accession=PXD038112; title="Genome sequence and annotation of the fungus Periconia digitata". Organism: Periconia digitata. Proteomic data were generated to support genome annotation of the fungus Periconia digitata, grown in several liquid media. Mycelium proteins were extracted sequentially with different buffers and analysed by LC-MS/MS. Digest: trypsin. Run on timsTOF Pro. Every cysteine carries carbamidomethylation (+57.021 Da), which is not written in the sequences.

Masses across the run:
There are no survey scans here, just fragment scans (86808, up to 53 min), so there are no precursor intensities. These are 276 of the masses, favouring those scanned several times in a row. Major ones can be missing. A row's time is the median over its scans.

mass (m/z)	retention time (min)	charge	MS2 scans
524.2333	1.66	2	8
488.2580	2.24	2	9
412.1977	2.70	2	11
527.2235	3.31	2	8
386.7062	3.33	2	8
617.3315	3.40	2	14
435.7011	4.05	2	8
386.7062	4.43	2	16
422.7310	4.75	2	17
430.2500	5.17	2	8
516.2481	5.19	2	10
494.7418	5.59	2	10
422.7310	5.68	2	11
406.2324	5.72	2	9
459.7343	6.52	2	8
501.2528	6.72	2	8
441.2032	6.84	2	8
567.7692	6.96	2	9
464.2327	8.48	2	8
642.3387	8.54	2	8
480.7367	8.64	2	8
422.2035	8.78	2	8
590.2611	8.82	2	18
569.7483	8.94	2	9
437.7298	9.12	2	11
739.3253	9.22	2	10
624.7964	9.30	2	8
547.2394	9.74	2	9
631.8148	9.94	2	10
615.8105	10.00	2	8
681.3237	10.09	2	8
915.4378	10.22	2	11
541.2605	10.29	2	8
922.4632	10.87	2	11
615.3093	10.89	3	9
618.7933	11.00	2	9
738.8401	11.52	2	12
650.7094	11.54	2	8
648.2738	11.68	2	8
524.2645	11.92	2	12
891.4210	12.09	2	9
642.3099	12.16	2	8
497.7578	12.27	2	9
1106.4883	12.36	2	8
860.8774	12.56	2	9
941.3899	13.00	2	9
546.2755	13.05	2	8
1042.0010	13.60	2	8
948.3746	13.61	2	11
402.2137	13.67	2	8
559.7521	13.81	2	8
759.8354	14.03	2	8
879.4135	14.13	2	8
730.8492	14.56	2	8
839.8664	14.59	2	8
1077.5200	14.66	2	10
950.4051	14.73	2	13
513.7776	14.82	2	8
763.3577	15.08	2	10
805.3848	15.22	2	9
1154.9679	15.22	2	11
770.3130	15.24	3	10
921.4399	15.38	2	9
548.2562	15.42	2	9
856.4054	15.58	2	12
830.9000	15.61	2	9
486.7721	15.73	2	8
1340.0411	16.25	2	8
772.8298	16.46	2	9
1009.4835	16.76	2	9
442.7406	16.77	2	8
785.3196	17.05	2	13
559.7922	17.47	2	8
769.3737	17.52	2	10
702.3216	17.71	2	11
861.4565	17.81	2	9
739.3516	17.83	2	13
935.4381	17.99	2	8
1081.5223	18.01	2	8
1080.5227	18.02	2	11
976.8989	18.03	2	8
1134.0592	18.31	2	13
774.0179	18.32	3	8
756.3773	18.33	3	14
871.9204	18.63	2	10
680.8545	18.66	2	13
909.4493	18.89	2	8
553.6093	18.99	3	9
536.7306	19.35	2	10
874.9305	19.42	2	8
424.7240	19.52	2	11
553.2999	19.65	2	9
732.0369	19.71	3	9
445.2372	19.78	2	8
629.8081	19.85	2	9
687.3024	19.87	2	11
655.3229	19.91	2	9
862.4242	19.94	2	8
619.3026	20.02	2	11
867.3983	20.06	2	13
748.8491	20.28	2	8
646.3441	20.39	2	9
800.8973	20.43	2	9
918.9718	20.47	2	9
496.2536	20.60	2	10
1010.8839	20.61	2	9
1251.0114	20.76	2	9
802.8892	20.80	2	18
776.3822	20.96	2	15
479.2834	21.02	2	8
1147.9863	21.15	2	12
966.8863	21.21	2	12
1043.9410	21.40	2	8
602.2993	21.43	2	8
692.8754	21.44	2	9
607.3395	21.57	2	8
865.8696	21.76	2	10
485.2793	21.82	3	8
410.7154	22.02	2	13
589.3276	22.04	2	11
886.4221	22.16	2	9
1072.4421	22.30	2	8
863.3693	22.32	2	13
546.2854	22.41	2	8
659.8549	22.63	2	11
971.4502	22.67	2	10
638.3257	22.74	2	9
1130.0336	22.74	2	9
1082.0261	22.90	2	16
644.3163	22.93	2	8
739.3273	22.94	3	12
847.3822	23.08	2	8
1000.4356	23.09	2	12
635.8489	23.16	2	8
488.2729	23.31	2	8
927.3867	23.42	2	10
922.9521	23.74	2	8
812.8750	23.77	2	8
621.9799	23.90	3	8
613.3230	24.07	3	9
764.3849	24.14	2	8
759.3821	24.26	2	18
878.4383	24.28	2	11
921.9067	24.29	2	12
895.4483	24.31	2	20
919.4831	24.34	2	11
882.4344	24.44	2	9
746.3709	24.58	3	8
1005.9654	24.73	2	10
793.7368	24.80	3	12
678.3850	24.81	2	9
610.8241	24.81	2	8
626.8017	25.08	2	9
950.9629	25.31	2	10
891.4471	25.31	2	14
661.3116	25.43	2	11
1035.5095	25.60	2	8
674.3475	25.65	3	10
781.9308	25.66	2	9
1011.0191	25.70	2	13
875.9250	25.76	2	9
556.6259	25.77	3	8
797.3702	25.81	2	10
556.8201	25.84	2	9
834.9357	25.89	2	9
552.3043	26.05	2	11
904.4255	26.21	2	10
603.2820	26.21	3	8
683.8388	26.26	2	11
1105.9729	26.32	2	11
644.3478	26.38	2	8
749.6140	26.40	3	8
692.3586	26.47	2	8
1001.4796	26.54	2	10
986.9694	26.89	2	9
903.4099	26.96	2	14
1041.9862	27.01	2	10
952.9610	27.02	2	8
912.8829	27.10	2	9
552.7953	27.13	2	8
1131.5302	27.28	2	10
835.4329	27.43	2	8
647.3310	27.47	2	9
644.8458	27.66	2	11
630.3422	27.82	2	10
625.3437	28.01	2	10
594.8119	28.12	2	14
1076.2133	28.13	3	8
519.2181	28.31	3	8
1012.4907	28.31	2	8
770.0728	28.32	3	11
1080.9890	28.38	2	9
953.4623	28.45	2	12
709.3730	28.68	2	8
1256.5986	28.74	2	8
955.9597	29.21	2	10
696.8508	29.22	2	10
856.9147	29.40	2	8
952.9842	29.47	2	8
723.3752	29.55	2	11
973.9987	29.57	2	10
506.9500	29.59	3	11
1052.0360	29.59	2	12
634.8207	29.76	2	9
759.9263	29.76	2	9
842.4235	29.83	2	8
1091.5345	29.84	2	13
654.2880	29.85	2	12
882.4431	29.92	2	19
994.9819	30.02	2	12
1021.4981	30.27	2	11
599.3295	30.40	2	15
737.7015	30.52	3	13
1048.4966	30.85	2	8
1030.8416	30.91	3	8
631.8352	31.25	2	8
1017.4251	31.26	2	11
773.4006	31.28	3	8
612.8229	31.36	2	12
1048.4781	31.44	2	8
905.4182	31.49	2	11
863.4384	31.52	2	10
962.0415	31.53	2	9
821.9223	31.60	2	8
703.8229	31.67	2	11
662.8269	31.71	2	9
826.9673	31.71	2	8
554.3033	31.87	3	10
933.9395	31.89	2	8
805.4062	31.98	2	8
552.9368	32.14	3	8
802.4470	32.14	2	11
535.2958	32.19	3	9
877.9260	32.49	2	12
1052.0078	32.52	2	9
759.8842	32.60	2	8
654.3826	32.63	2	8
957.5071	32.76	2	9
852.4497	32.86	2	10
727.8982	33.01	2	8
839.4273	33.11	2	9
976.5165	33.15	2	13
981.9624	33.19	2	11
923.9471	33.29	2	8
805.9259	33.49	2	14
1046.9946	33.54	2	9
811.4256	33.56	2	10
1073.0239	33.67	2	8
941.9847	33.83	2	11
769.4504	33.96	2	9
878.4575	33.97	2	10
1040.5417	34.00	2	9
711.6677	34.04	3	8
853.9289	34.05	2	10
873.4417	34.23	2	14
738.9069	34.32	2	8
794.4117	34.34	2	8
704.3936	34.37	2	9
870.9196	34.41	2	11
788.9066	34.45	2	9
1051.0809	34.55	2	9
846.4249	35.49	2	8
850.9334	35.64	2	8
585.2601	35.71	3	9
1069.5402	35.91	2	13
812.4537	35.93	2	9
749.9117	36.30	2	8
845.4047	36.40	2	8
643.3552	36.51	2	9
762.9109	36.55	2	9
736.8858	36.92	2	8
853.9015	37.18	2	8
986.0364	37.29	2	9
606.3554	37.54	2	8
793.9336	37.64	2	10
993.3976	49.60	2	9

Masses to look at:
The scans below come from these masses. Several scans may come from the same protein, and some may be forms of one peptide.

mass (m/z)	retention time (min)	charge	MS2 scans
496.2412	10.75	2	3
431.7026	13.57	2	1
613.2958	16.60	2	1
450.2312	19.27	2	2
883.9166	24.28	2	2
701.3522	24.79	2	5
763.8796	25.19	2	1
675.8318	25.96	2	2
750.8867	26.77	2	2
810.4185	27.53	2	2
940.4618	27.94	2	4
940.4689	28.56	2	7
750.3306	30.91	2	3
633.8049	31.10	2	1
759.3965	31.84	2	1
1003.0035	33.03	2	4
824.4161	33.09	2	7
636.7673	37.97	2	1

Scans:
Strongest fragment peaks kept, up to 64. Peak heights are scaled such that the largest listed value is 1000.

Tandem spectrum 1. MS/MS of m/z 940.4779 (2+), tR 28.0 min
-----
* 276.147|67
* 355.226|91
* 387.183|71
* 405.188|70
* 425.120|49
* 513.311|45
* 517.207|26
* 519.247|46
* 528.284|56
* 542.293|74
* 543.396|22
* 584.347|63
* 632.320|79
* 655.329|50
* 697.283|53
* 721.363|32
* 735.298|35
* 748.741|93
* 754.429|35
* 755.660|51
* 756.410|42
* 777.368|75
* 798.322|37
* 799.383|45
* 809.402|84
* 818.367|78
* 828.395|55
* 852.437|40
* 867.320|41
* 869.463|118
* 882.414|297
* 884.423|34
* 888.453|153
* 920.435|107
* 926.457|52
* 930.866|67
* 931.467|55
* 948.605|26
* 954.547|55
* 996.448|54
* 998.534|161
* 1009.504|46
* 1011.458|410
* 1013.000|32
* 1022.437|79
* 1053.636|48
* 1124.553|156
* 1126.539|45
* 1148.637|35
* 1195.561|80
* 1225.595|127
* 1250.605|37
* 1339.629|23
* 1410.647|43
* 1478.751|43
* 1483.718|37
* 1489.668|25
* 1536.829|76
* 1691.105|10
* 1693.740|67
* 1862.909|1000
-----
Likeliest peptide: ILQDANTIESYNIEEK, 0.90
Matched peaks:
  405.188 y3
  632.320 y5
  882.414 y7
  1011.458 y8
  1124.553 y9
  1225.595 y10
  1339.629 y11
  1410.647 y12
  355.226 b3
  655.329 b6
  869.463 b8
  998.534 b9
  387.183 y3-H2O
  777.368 y6-H2O
  818.367 y14-H2O++
  852.437 b8-NH3
  931.467 p-H2O++

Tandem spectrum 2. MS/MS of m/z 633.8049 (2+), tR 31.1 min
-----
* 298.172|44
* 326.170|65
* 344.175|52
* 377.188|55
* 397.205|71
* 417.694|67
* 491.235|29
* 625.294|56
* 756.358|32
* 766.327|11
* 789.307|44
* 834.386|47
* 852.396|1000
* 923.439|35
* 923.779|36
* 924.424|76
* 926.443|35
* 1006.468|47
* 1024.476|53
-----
Likeliest peptide: (ac)-SLTAPYTNAMR, 0.90
Matched peaks:
  377.188 y3
  491.235 y4
  852.396 y7
  923.439 y8
  1024.476 y9
  344.175 b3
  834.386 y7-H2O
  417.694 y7-H2O++
  1006.468 y9-H2O
  326.170 b3-H2O
  397.205 b4-H2O
  625.294 p-NH3++

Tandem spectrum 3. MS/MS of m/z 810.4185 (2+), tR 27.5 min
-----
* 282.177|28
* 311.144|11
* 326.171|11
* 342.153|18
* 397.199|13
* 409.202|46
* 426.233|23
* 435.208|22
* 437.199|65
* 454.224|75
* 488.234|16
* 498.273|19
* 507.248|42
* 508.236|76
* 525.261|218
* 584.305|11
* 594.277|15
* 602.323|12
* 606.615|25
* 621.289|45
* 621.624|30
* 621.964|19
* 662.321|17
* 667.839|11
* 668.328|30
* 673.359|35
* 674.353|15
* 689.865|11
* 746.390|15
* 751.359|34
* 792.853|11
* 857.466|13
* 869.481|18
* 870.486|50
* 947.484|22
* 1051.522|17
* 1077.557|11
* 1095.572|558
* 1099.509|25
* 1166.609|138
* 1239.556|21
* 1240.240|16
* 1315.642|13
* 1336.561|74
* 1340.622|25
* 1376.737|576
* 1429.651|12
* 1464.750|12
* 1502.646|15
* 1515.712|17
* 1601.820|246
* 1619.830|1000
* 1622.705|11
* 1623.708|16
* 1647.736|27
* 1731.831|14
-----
Likeliest peptide: QDPIAPEPVALNEAR, 0.99
Matched peaks:
  602.323 y5
  673.359 y6
  869.481 y8
  1095.572 y10
  1166.609 y11
  1376.737 y13
  746.390 y14++
  454.224 b4
  525.261 b5
  751.359 b7
  947.484 b9
  426.233 y8-H2O++
  1077.557 y10-H2O
  437.199 b4-NH3
  507.248 b5-H2O
  508.236 b5-NH3
  1619.830 p
  282.177 internal-PIA
  326.171 internal-DPI

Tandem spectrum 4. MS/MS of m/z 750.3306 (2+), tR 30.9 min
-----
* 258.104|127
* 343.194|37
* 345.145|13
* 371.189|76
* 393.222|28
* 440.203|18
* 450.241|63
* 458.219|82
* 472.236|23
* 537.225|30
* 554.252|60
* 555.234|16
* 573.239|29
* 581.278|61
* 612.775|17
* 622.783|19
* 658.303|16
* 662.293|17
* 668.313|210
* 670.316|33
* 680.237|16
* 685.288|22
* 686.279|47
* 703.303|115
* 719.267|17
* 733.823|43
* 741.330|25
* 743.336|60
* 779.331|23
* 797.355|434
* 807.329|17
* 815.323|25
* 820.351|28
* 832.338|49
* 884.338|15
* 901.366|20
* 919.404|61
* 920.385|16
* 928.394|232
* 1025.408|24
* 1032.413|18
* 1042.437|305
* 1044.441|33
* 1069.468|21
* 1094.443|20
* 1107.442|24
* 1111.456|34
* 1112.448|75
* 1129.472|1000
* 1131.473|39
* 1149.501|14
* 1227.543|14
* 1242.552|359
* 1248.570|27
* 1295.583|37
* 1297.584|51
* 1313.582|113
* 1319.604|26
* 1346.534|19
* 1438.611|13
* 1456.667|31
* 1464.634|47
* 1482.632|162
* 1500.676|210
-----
Likeliest peptide: DAAISNMESMGFAR, 0.99
Matched peaks:
  393.222 y3
  450.241 y4
  581.278 y5
  668.313 y6
  797.355 y7
  928.394 y8
  1042.437 y9
  1129.472 y10
  1242.552 y11
  1313.582 y12
  258.104 b3
  371.189 b4
  458.219 b5
  703.303 b7
  832.338 b8
  1107.442 b11
  1025.408 y9-NH3
  1111.456 y10-H2O
  1112.448 y10-NH3
  612.775 y11-H2O++
  1295.583 y12-H2O
  440.203 b5-H2O
  554.252 b6-H2O
  555.234 b6-NH3
  685.288 b7-H2O
  686.279 b7-NH3
  815.323 b8-NH3
  901.366 b9-H2O
  1032.413 b10-H2O
  343.194 a4
  741.330 p-H2O++

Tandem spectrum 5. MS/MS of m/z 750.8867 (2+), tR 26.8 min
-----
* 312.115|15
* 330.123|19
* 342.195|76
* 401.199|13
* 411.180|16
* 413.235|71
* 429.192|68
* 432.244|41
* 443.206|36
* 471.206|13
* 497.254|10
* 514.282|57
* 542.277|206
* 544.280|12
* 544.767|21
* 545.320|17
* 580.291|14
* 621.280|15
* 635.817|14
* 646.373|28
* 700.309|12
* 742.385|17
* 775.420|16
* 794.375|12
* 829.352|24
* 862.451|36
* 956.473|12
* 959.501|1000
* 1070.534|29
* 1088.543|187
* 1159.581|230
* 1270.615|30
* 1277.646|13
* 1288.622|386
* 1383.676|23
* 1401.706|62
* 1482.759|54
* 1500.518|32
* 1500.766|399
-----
Likeliest peptide: VIEAEPSETIGDLK, 0.99
Matched peaks:
  432.244 y4
  545.320 y5
  646.373 y6
  775.420 y7
  862.451 y8
  959.501 y9
  1088.543 y10
  544.767 y10++
  1159.581 y11
  580.291 y11++
  1288.622 y12
  1401.706 y13
  413.235 b4
  542.277 b5
  1070.534 y10-H2O
  1270.615 y12-H2O
  635.817 y12-H2O++
  1383.676 y13-H2O
  514.282 a5
  742.385 p-NH3++
  1500.766 p
  401.199 internal-ETIG

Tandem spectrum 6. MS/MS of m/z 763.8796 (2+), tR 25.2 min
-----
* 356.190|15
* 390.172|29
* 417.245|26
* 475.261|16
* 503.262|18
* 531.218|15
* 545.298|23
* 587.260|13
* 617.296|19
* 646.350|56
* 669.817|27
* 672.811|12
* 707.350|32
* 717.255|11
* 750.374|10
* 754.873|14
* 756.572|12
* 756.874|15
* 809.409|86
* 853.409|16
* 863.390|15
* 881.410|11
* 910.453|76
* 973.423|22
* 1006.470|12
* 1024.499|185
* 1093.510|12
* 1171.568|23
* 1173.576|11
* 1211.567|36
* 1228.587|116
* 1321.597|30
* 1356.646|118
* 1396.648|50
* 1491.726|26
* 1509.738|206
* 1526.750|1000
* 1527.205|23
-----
Likeliest peptide: IGQGFNTYTQEIR, 0.99
Matched peaks:
  417.245 y3
  545.298 y4
  646.350 y5
  809.409 y6
  910.453 y7
  1024.499 y8
  1171.568 y9
  1228.587 y10
  1356.646 y11
  356.190 b4
  503.262 b5
  617.296 b6
  881.410 b8
  1211.567 y10-NH3
  669.817 y11-H2O++
  1396.648 y12-NH3
  863.390 b8-H2O
  475.261 a5
  853.409 a8
  754.873 p-H2O++
  1526.750 p
  390.172 internal-GQGF

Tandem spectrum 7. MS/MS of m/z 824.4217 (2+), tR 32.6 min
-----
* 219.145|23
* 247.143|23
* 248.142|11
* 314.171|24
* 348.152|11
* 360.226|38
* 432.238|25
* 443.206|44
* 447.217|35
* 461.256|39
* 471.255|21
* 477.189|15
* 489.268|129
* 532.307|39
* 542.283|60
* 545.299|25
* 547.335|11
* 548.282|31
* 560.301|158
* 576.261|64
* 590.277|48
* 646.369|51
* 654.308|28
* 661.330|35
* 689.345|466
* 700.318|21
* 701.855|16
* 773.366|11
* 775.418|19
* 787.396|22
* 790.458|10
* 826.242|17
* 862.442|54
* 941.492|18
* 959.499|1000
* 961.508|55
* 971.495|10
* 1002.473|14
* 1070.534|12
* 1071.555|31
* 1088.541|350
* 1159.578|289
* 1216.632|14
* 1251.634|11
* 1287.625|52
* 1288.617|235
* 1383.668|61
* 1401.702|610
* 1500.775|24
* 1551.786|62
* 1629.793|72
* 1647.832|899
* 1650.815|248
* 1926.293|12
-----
Relative to scan 5, the neutral mass is about 147.07 Da heavier. The peaks in common include scan 5's y6, y7, y8, y9, y10, y11, y12 and y13. Moved by the same mass: scan 5's b4 to 560.301 (b5 here), b5 to 689.345 (b6 here).
Likeliest peptide: FVIEAEPSETIGDLK, 0.99
Matched peaks:
  432.238 y4
  646.369 y6
  775.418 y7
  862.442 y8
  959.499 y9
  1088.541 y10
  1159.578 y11
  1288.617 y12
  1401.702 y13
  1500.775 y14
  247.143 b2
  360.226 b3
  489.268 b4
  560.301 b5
  689.345 b6
  1002.473 b9
  941.492 y9-H2O
  1070.534 y10-H2O
  471.255 b4-H2O
  219.145 a2
  532.307 a5
  1647.832 p
  314.171 internal-IEA

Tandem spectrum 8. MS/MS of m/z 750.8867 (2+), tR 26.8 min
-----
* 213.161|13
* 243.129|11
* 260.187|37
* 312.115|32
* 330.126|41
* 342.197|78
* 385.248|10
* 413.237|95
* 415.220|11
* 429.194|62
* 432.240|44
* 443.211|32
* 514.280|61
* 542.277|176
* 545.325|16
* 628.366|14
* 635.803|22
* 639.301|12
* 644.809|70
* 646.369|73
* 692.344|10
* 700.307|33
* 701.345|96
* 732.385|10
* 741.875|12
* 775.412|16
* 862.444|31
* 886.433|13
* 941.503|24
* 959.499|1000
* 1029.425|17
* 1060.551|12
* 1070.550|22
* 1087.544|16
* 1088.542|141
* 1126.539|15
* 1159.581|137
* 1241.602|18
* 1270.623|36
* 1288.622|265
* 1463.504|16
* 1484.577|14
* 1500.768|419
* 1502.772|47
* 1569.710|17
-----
Same precursor as scan 5 and at about the same time. Recurring here: scan 5's y5, y6, y7, y8, y9, y10, y11 and y12.
Likeliest peptide: VIEAEPSETIGDLK, 0.99
Matched peaks:
  432.240 y4
  545.325 y5
  646.369 y6
  775.412 y7
  862.444 y8
  959.499 y9
  1088.542 y10
  1159.581 y11
  1288.622 y12
  644.809 y12++
  701.345 y13++
  213.161 b2
  342.197 b3
  413.237 b4
  542.277 b5
  1126.539 b11
  1241.602 b12
  415.220 y4-NH3
  628.366 y6-H2O
  941.503 y9-H2O
  1070.550 y10-H2O
  1270.623 y12-H2O
  635.803 y12-H2O++
  692.344 y13-H2O++
  514.280 a5
  741.875 p-H2O++
  1500.768 p
  312.115 internal-EAE-H2O
  330.126 internal-EAE
  443.211 internal-IEAE

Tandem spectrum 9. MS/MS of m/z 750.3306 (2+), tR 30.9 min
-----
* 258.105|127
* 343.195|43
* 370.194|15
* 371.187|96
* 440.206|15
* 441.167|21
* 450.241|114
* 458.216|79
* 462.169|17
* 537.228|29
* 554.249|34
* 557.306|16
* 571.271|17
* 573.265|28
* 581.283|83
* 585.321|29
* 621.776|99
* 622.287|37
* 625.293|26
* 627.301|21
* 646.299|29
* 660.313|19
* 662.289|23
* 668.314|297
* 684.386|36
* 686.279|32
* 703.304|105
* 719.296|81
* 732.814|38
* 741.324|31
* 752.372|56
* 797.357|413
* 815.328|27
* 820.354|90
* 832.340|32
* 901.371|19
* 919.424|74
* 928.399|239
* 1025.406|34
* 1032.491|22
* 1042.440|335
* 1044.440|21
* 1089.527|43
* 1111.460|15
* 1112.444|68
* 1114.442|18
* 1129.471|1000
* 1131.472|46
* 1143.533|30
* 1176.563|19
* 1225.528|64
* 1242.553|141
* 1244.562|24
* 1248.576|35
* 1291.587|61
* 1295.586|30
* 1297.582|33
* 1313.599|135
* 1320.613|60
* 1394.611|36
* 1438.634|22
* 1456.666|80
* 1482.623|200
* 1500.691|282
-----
The same precursor as scan 4 and at about the same time. Shared peaks include that scan's y5, y6, y7, y8, y9, y10, y11 and y12.
Likeliest peptide: DAAISNMESMGFAR, 0.99
Matched peaks:
  450.241 y4
  581.283 y5
  668.314 y6
  797.357 y7
  928.399 y8
  1042.440 y9
  1129.471 y10
  1242.553 y11
  621.776 y11++
  1313.599 y12
  258.105 b3
  371.187 b4
  458.216 b5
  703.304 b7
  832.340 b8
  1025.406 y9-NH3
  1111.460 y10-H2O
  1112.444 y10-NH3
  1225.528 y11-NH3
  1295.586 y12-H2O
  440.206 b5-H2O
  554.249 b6-H2O
  686.279 b7-NH3
  815.328 b8-NH3
  901.371 b9-H2O
  343.195 a4
  741.324 p-H2O++

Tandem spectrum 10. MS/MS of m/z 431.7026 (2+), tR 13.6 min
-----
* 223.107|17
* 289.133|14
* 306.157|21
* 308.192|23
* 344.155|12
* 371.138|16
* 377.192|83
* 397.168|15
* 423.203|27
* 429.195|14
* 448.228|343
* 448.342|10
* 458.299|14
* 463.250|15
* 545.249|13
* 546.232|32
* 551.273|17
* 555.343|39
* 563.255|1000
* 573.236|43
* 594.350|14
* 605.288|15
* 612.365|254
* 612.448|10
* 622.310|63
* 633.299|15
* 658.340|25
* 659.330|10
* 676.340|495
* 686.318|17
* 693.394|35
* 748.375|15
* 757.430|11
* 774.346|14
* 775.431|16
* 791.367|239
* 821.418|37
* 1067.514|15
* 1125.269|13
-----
Likeliest peptide: ADIDAAMR, 0.99
Matched peaks:
  306.157 y2
  377.192 y3
  448.228 y4
  563.255 y5
  676.340 y6
  791.367 y7
  289.133 y2-NH3
  545.249 y5-H2O
  546.232 y5-NH3
  774.346 y7-NH3
  397.168 b4-H2O

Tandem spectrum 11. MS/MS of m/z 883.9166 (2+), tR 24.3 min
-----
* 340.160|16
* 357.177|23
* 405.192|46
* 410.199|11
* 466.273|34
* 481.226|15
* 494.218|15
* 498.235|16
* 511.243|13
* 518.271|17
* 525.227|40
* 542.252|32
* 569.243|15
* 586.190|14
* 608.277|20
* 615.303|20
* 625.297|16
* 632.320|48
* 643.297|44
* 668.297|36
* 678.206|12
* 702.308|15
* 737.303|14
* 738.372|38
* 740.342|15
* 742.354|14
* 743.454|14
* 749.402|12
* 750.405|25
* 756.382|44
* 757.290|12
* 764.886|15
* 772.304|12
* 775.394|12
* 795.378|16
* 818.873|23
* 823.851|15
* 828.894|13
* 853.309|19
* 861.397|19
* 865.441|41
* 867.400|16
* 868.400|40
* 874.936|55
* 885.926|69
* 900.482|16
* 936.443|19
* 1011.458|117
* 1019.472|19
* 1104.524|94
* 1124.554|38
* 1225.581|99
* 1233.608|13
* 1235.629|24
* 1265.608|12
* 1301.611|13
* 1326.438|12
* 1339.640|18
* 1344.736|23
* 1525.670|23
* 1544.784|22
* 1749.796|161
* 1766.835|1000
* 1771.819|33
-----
Relative to scan 1, the neutral mass is about 113.12 Da lighter. The peaks in common include that scan's y3, y5, y8, y9, y10 and y11.
Likeliest peptide: LQDANTIESYNIEEK, 0.99
Matched peaks:
  405.192 y3
  518.271 y4
  632.320 y5
  795.378 y6
  1011.458 y8
  1124.554 y9
  1225.581 y10
  1339.640 y11
  1525.670 y13
  357.177 b3
  542.252 b5
  643.297 b6
  756.382 b7
  615.303 y5-NH3
  818.873 y14-NH3++
  410.199 b4-H2O
  525.227 b5-NH3
  625.297 b6-H2O
  738.372 b7-H2O
  867.400 b8-H2O
  868.400 b8-NH3
  1766.835 p

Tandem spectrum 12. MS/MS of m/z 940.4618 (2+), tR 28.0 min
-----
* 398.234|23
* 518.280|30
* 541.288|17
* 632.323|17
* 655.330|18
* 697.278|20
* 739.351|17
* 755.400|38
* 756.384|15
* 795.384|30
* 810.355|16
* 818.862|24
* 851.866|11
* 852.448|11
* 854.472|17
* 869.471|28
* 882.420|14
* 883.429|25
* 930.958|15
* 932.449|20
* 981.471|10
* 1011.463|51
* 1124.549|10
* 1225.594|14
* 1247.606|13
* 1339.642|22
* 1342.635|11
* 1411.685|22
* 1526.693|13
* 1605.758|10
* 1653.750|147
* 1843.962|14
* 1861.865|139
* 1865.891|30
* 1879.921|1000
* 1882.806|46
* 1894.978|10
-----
The same precursor as scan 1 and at about the same time. Recurring here: that scan's b6, b8, y5, y7, y8, y9, y10 and y11.
Likeliest peptide: ILQDANTIESYNIEEK, 0.99
Matched peaks:
  518.280 y4
  632.323 y5
  795.384 y6
  882.420 y7
  1011.463 y8
  1124.549 y9
  1225.594 y10
  1339.642 y11
  1653.750 y14
  541.288 b5
  655.330 b6
  756.384 b7
  869.471 b8
  818.862 y14-NH3++
  739.351 b7-NH3
  852.448 b8-NH3
  981.471 b9-NH3
  1879.921 p

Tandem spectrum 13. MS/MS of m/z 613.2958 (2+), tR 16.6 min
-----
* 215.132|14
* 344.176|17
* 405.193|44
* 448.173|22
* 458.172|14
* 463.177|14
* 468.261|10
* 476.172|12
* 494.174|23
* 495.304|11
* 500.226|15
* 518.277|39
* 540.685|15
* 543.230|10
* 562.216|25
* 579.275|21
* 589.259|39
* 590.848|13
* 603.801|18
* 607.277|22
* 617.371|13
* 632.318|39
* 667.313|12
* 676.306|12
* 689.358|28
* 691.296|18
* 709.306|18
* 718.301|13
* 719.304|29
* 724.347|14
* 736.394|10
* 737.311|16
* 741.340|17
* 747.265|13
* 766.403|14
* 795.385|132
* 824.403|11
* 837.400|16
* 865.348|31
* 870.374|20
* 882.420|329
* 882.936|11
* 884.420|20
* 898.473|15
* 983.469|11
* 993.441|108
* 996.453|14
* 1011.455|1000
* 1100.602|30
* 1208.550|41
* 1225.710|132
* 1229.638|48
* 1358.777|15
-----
Compared with scan 11, the neutral mass is about 541.24 Da lighter. Recurring here: that scan's y3, y4, y5, y6 and y8.
Likeliest peptide: TIESYNIEEK, 0.99
Matched peaks:
  405.193 y3
  518.277 y4
  632.318 y5
  795.385 y6
  882.420 y7
  1011.455 y8
  344.176 b3
  993.441 y8-H2O
  691.296 b6-NH3

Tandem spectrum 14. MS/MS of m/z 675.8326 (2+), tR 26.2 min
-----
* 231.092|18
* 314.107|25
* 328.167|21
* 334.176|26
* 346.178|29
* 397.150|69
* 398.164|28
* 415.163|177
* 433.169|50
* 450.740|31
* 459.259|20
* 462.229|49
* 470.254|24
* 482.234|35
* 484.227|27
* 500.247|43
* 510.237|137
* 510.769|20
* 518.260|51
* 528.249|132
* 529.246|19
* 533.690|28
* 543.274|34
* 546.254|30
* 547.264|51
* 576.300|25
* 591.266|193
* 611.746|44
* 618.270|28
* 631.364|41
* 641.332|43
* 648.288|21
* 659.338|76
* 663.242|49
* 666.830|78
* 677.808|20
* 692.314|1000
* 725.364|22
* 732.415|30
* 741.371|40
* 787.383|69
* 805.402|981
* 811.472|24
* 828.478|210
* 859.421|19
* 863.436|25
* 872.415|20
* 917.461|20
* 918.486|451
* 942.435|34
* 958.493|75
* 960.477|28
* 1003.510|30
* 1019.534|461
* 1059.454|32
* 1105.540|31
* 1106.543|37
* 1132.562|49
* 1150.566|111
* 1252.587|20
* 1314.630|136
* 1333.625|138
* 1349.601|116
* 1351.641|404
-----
Likeliest peptide: EAMTLITEEASR, 0.99
Matched peaks:
  462.229 y4
  591.266 y5
  692.314 y6
  805.402 y7
  918.486 y8
  1019.534 y9
  1150.566 y10
  433.169 b4
  546.254 b5
  659.338 b6
  787.383 y7-H2O
  450.740 y8-H2O++
  1132.562 y10-H2O
  415.163 b4-H2O
  528.249 b5-H2O
  641.332 b6-H2O
  518.260 a5
  666.830 p-H2O++
  328.167 internal-MTL-H2O
  346.178 internal-MTL
  459.259 internal-MTLI

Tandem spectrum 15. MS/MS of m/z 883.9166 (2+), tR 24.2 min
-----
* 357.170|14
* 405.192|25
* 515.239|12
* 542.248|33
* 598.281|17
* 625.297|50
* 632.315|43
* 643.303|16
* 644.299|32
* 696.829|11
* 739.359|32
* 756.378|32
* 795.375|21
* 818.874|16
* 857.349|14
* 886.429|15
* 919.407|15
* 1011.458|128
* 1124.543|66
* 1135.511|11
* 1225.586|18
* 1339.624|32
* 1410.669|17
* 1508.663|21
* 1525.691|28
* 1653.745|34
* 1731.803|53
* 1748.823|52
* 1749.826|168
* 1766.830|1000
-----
The same precursor as scan 11 and at about the same time. Recurring here: scan 11's y3, y5, y6, y8, y9, y10, y11 and y13.
Likeliest peptide: LQDANTIESYNIEEK, 0.99
Matched peaks:
  405.192 y3
  632.315 y5
  795.375 y6
  1011.458 y8
  1124.543 y9
  1225.586 y10
  1339.624 y11
  1410.669 y12
  1525.691 y13
  1653.745 y14
  357.170 b3
  542.248 b5
  643.303 b6
  756.378 b7
  1135.511 b10
  696.829 y12-H2O++
  1508.663 y13-NH3
  818.874 y14-NH3++
  625.297 b6-H2O
  739.359 b7-NH3
  1766.830 p

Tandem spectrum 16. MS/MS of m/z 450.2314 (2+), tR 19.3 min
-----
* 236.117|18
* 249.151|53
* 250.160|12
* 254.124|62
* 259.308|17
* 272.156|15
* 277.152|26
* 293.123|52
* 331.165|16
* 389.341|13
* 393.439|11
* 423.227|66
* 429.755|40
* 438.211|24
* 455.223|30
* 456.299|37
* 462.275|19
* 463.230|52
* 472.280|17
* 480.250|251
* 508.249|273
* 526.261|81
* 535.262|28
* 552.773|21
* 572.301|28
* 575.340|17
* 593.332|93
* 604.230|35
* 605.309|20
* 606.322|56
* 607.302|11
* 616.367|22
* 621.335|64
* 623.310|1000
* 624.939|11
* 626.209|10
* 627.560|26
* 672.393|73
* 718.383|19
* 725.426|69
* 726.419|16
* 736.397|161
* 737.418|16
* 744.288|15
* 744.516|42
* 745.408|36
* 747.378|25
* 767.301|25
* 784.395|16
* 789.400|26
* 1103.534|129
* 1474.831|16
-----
Likeliest peptide: not identified

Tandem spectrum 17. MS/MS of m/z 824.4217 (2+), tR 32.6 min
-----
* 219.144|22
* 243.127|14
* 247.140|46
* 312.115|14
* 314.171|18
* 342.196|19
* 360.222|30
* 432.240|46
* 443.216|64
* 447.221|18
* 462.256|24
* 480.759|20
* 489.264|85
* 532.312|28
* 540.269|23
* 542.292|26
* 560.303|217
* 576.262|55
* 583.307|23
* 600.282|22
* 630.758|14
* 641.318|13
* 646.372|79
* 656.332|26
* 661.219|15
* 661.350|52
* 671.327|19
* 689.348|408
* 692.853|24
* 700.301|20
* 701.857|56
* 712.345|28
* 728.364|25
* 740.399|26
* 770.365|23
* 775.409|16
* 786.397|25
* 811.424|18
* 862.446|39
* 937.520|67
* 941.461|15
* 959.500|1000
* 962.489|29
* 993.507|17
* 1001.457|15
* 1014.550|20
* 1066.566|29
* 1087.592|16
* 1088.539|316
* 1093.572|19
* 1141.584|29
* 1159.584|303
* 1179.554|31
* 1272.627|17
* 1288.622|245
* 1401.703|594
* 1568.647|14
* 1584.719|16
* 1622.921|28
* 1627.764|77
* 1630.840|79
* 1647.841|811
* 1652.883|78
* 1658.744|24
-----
Same precursor as scan 7 and at about the same time. The peaks in common include that scan's y6, y7, y8, y9, y10, y11, y12 and y13.
Likeliest peptide: FVIEAEPSETIGDLK, 0.99
Matched peaks:
  432.240 y4
  646.372 y6
  775.409 y7
  862.446 y8
  959.500 y9
  1088.539 y10
  1159.584 y11
  1288.622 y12
  1401.703 y13
  247.140 b2
  360.222 b3
  489.264 b4
  560.303 b5
  689.348 b6
  786.397 b7
  1141.584 y11-H2O
  692.853 y13-NH3++
  542.292 b5-H2O
  671.327 b6-H2O
  219.144 a2
  532.312 a5
  661.350 a6
  1647.841 p
  314.171 internal-IEA

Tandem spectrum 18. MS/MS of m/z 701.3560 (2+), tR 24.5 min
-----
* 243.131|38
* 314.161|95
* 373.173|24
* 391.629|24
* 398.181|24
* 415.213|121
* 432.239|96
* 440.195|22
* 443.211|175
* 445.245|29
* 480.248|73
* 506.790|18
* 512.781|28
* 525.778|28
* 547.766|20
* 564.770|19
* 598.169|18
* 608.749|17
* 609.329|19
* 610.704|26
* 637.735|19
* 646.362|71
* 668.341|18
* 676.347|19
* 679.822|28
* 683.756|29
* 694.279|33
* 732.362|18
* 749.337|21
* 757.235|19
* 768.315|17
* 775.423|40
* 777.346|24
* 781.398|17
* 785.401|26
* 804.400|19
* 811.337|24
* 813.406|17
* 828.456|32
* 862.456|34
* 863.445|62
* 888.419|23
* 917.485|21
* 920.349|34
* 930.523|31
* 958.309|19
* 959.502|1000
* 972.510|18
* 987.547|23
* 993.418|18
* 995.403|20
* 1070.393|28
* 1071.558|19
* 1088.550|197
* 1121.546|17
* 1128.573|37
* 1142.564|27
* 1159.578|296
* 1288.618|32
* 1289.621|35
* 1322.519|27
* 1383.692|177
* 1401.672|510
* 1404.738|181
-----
Relative to scan 5, the neutral mass is about 99.06 Da lighter. Shared peaks include scan 5's y4, y6, y7, y8, y9, y10, y11 and y12. Moved by the same mass: that scan's b5 to 443.211 (b4 here).
Likeliest peptide: IEAEPSETIGDLK, 0.99
Matched peaks:
  432.239 y4
  646.362 y6
  775.423 y7
  862.456 y8
  959.502 y9
  480.248 y9++
  1088.550 y10
  1159.578 y11
  1288.618 y12
  243.131 b2
  443.211 b4
  415.213 y4-NH3
  1142.564 y11-NH3
  1289.621 y12 13C

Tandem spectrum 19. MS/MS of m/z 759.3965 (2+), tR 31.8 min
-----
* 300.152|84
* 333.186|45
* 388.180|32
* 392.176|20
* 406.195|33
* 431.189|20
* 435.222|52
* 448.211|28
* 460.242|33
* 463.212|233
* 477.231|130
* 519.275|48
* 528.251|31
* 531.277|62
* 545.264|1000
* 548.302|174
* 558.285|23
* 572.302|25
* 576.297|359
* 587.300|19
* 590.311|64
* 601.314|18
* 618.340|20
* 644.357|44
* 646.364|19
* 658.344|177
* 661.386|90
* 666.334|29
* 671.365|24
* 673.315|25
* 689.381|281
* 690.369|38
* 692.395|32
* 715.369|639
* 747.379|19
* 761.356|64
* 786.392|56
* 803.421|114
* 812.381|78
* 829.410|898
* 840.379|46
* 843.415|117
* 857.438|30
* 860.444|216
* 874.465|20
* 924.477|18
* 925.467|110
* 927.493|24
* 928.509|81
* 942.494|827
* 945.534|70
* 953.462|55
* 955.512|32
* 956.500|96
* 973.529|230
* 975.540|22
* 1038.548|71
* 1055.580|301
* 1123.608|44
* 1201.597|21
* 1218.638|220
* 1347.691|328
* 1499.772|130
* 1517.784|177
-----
Likeliest peptide: AVEYLLNGIPDSAR, 0.99
Matched peaks:
  333.186 y3
  448.211 y4
  545.264 y5
  658.344 y6
  715.369 y7
  829.410 y8
  942.494 y9
  1055.580 y10
  1218.638 y11
  1347.691 y12
  300.152 b3
  463.212 b4
  576.297 b5
  689.381 b6
  803.421 b7
  860.444 b8
  973.529 b9
  431.189 y4-NH3
  812.381 y8-NH3
  924.477 y9-H2O
  925.467 y9-NH3
  1038.548 y10-NH3
  601.314 y11-NH3++
  558.285 b5-H2O
  671.365 b6-H2O
  786.392 b7-NH3
  843.415 b8-NH3
  955.512 b9-H2O
  956.500 b9-NH3
  435.222 a4
  548.302 a5
  661.386 a6
  945.534 a9
  1517.784 p
  392.176 internal-VEY
  406.195 internal-EYL
  519.275 internal-EYLL

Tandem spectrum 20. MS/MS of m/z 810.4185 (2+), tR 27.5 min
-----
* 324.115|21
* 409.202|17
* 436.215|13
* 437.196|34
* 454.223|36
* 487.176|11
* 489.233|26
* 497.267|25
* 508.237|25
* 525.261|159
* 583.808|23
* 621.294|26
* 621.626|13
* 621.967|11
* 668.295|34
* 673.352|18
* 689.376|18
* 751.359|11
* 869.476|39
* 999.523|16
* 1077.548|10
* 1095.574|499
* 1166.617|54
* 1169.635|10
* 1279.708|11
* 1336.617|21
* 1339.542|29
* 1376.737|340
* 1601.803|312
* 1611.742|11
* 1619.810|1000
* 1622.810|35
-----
The same precursor as scan 3 and at about the same time. Recurring here: scan 3's b4, b5, b7, y6, y8, y10, y11 and y13.
Likeliest peptide: QDPIAPEPVALNEAR, 0.99
Matched peaks:
  489.233 y4
  673.352 y6
  869.476 y8
  1095.574 y10
  1166.617 y11
  583.808 y11++
  1279.708 y12
  1376.737 y13
  454.223 b4
  525.261 b5
  751.359 b7
  1077.548 y10-H2O
  324.115 b3-NH3
  436.215 b4-H2O
  437.196 b4-NH3
  508.237 b5-NH3
  497.267 a5

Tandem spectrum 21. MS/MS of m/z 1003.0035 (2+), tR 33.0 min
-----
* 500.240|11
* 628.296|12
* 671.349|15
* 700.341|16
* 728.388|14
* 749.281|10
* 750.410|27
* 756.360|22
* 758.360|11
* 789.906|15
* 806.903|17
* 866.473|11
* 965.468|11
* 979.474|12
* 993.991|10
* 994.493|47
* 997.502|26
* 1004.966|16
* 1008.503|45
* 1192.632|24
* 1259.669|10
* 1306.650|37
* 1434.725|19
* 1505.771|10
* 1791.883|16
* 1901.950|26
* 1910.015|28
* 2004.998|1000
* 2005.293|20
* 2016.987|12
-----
Likeliest peptide: AAATGGAAGAGGALGSNSLDFLR, 0.90
Matched peaks:
  750.410 y6
  1008.503 y9
  1192.632 y11
  1306.650 y13
  1434.725 y15
  1505.771 y16
  1791.883 y20
  500.240 b7
  628.296 b9
  756.360 b11
  997.502 b14
  979.474 b14-H2O
  993.991 p-H2O++
  994.493 p-NH3++
  2004.998 p

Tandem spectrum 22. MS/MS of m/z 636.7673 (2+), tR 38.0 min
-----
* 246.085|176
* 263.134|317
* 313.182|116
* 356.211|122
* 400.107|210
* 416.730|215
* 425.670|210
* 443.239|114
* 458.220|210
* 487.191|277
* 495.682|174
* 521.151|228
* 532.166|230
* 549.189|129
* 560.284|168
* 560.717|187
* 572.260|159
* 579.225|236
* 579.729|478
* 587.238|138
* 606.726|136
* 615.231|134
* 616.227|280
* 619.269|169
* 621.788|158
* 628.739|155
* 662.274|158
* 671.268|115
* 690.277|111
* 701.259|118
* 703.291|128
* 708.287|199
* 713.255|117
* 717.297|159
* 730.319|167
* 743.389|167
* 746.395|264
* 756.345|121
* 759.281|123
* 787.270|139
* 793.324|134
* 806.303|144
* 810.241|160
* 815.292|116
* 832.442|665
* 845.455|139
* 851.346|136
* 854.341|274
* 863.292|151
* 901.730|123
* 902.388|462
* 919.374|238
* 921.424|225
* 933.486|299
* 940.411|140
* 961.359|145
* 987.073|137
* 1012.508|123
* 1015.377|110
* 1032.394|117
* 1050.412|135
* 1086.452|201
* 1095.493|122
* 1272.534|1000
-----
Against scan 4, this peptide measures about 227.13 Da lighter. Recurring here: that scan's b5 and b7. Shifted by that mass: that scan's y8 to 701.259 (y6 here), y9 to 815.292 (y7 here), y12 to 1086.452 (y10 here).
Likeliest peptide: DAAISNMESMGF, 0.70
Matched peaks:
  701.259 y6
  815.292 y7
  1086.452 y10
  458.220 b5
  572.260 b6
  703.291 b7
  919.374 b9
  1050.412 b10
  1032.394 b10-H2O

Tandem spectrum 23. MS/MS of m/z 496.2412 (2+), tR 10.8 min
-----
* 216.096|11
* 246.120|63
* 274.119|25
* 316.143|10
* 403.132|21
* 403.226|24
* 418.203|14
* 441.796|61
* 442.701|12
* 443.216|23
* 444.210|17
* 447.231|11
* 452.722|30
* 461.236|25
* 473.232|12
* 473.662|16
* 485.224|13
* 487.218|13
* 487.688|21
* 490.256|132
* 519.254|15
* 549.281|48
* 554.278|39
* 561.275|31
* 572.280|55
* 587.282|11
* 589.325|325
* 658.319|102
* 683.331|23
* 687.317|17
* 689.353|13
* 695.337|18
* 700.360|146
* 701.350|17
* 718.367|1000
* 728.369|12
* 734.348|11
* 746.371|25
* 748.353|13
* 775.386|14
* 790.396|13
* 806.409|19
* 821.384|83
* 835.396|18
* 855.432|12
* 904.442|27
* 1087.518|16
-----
Likeliest peptide: SWEVSQQK, 0.90
Matched peaks:
  403.226 y3
  490.256 y4
  589.325 y5
  718.367 y6
  904.442 y7
  452.722 y7++
  274.119 b2
  473.232 y4-NH3
  700.360 y6-H2O
  444.210 y7-NH3++
  246.120 a2
  216.096 internal-SQ

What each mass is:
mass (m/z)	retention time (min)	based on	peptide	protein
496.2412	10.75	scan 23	SWEVSQQK	UV excision repair protein RAD23 (A0A9W4U8V3)
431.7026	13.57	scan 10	ADIDAAMR	UV excision repair protein RAD23 (A0A9W4U8V3)
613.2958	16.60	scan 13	TIESYNIEEK	UV excision repair protein RAD23 (A0A9W4U8V3)
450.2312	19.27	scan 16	unlabelled	-
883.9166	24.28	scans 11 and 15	LQDANTIESYNIEEK	UV excision repair protein RAD23 (A0A9W4U8V3)
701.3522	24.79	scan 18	IEAEPSETIGDLK	UV excision repair protein RAD23 (A0A9W4U8V3)
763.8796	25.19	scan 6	IGQGFNTYTQEIR	MACPF domain-containing protein (A0A9W4U9C4)
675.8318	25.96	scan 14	EAMTLITEEASR	MACPF domain-containing protein (A0A9W4U9C4)
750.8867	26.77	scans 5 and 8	VIEAEPSETIGDLK	UV excision repair protein RAD23 (A0A9W4U8V3)
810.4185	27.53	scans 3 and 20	QDPIAPEPVALNEAR	MACPF domain-containing protein (A0A9W4U9C4)
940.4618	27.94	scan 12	ILQDANTIESYNIEEK	UV excision repair protein RAD23 (A0A9W4U8V3)
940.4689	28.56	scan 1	ILQDANTIESYNIEEK	UV excision repair protein RAD23 (A0A9W4U8V3)
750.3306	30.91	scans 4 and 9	DAAISNMESMGFAR	UV excision repair protein RAD23 (A0A9W4U8V3)
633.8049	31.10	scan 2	(ac)-SLTAPYTNAMR	MACPF domain-containing protein (A0A9W4U9C4)
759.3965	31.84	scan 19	AVEYLLNGIPDSAR	UV excision repair protein RAD23 (A0A9W4U8V3)
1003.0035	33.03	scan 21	AAATGGAAGAGGALGSNSLDFLR	UV excision repair protein RAD23 (A0A9W4U8V3)
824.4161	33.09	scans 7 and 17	FVIEAEPSETIGDLK	UV excision repair protein RAD23 (A0A9W4U8V3)
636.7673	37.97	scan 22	DAAISNMESMGF (uncertain)	UV excision repair protein RAD23 (A0A9W4U8V3), if the peptide is right

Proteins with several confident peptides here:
- Scans 1, 4, 5, 7, 8, 9, 10, 11, 12, 13, 15, 17, 18, 19, 21 and 23: 11 peptides of UV excision repair protein RAD23 (PDIGIT_LOCUS3976, A0A9W4U8V3). These scans cover residues 13-27, 35-42, 49-64, 143-164, 173-186 and 243-265 of its 382 residues. Scan 22 may belong here too.
- Scans 2, 3, 6, 14 and 20: 4 peptides of MACPF domain-containing protein (PDIGIT_LOCUS3599, A0A9W4U9C4). These scans cover residues 2-25, 490-504 and 509-520 of its 805 residues.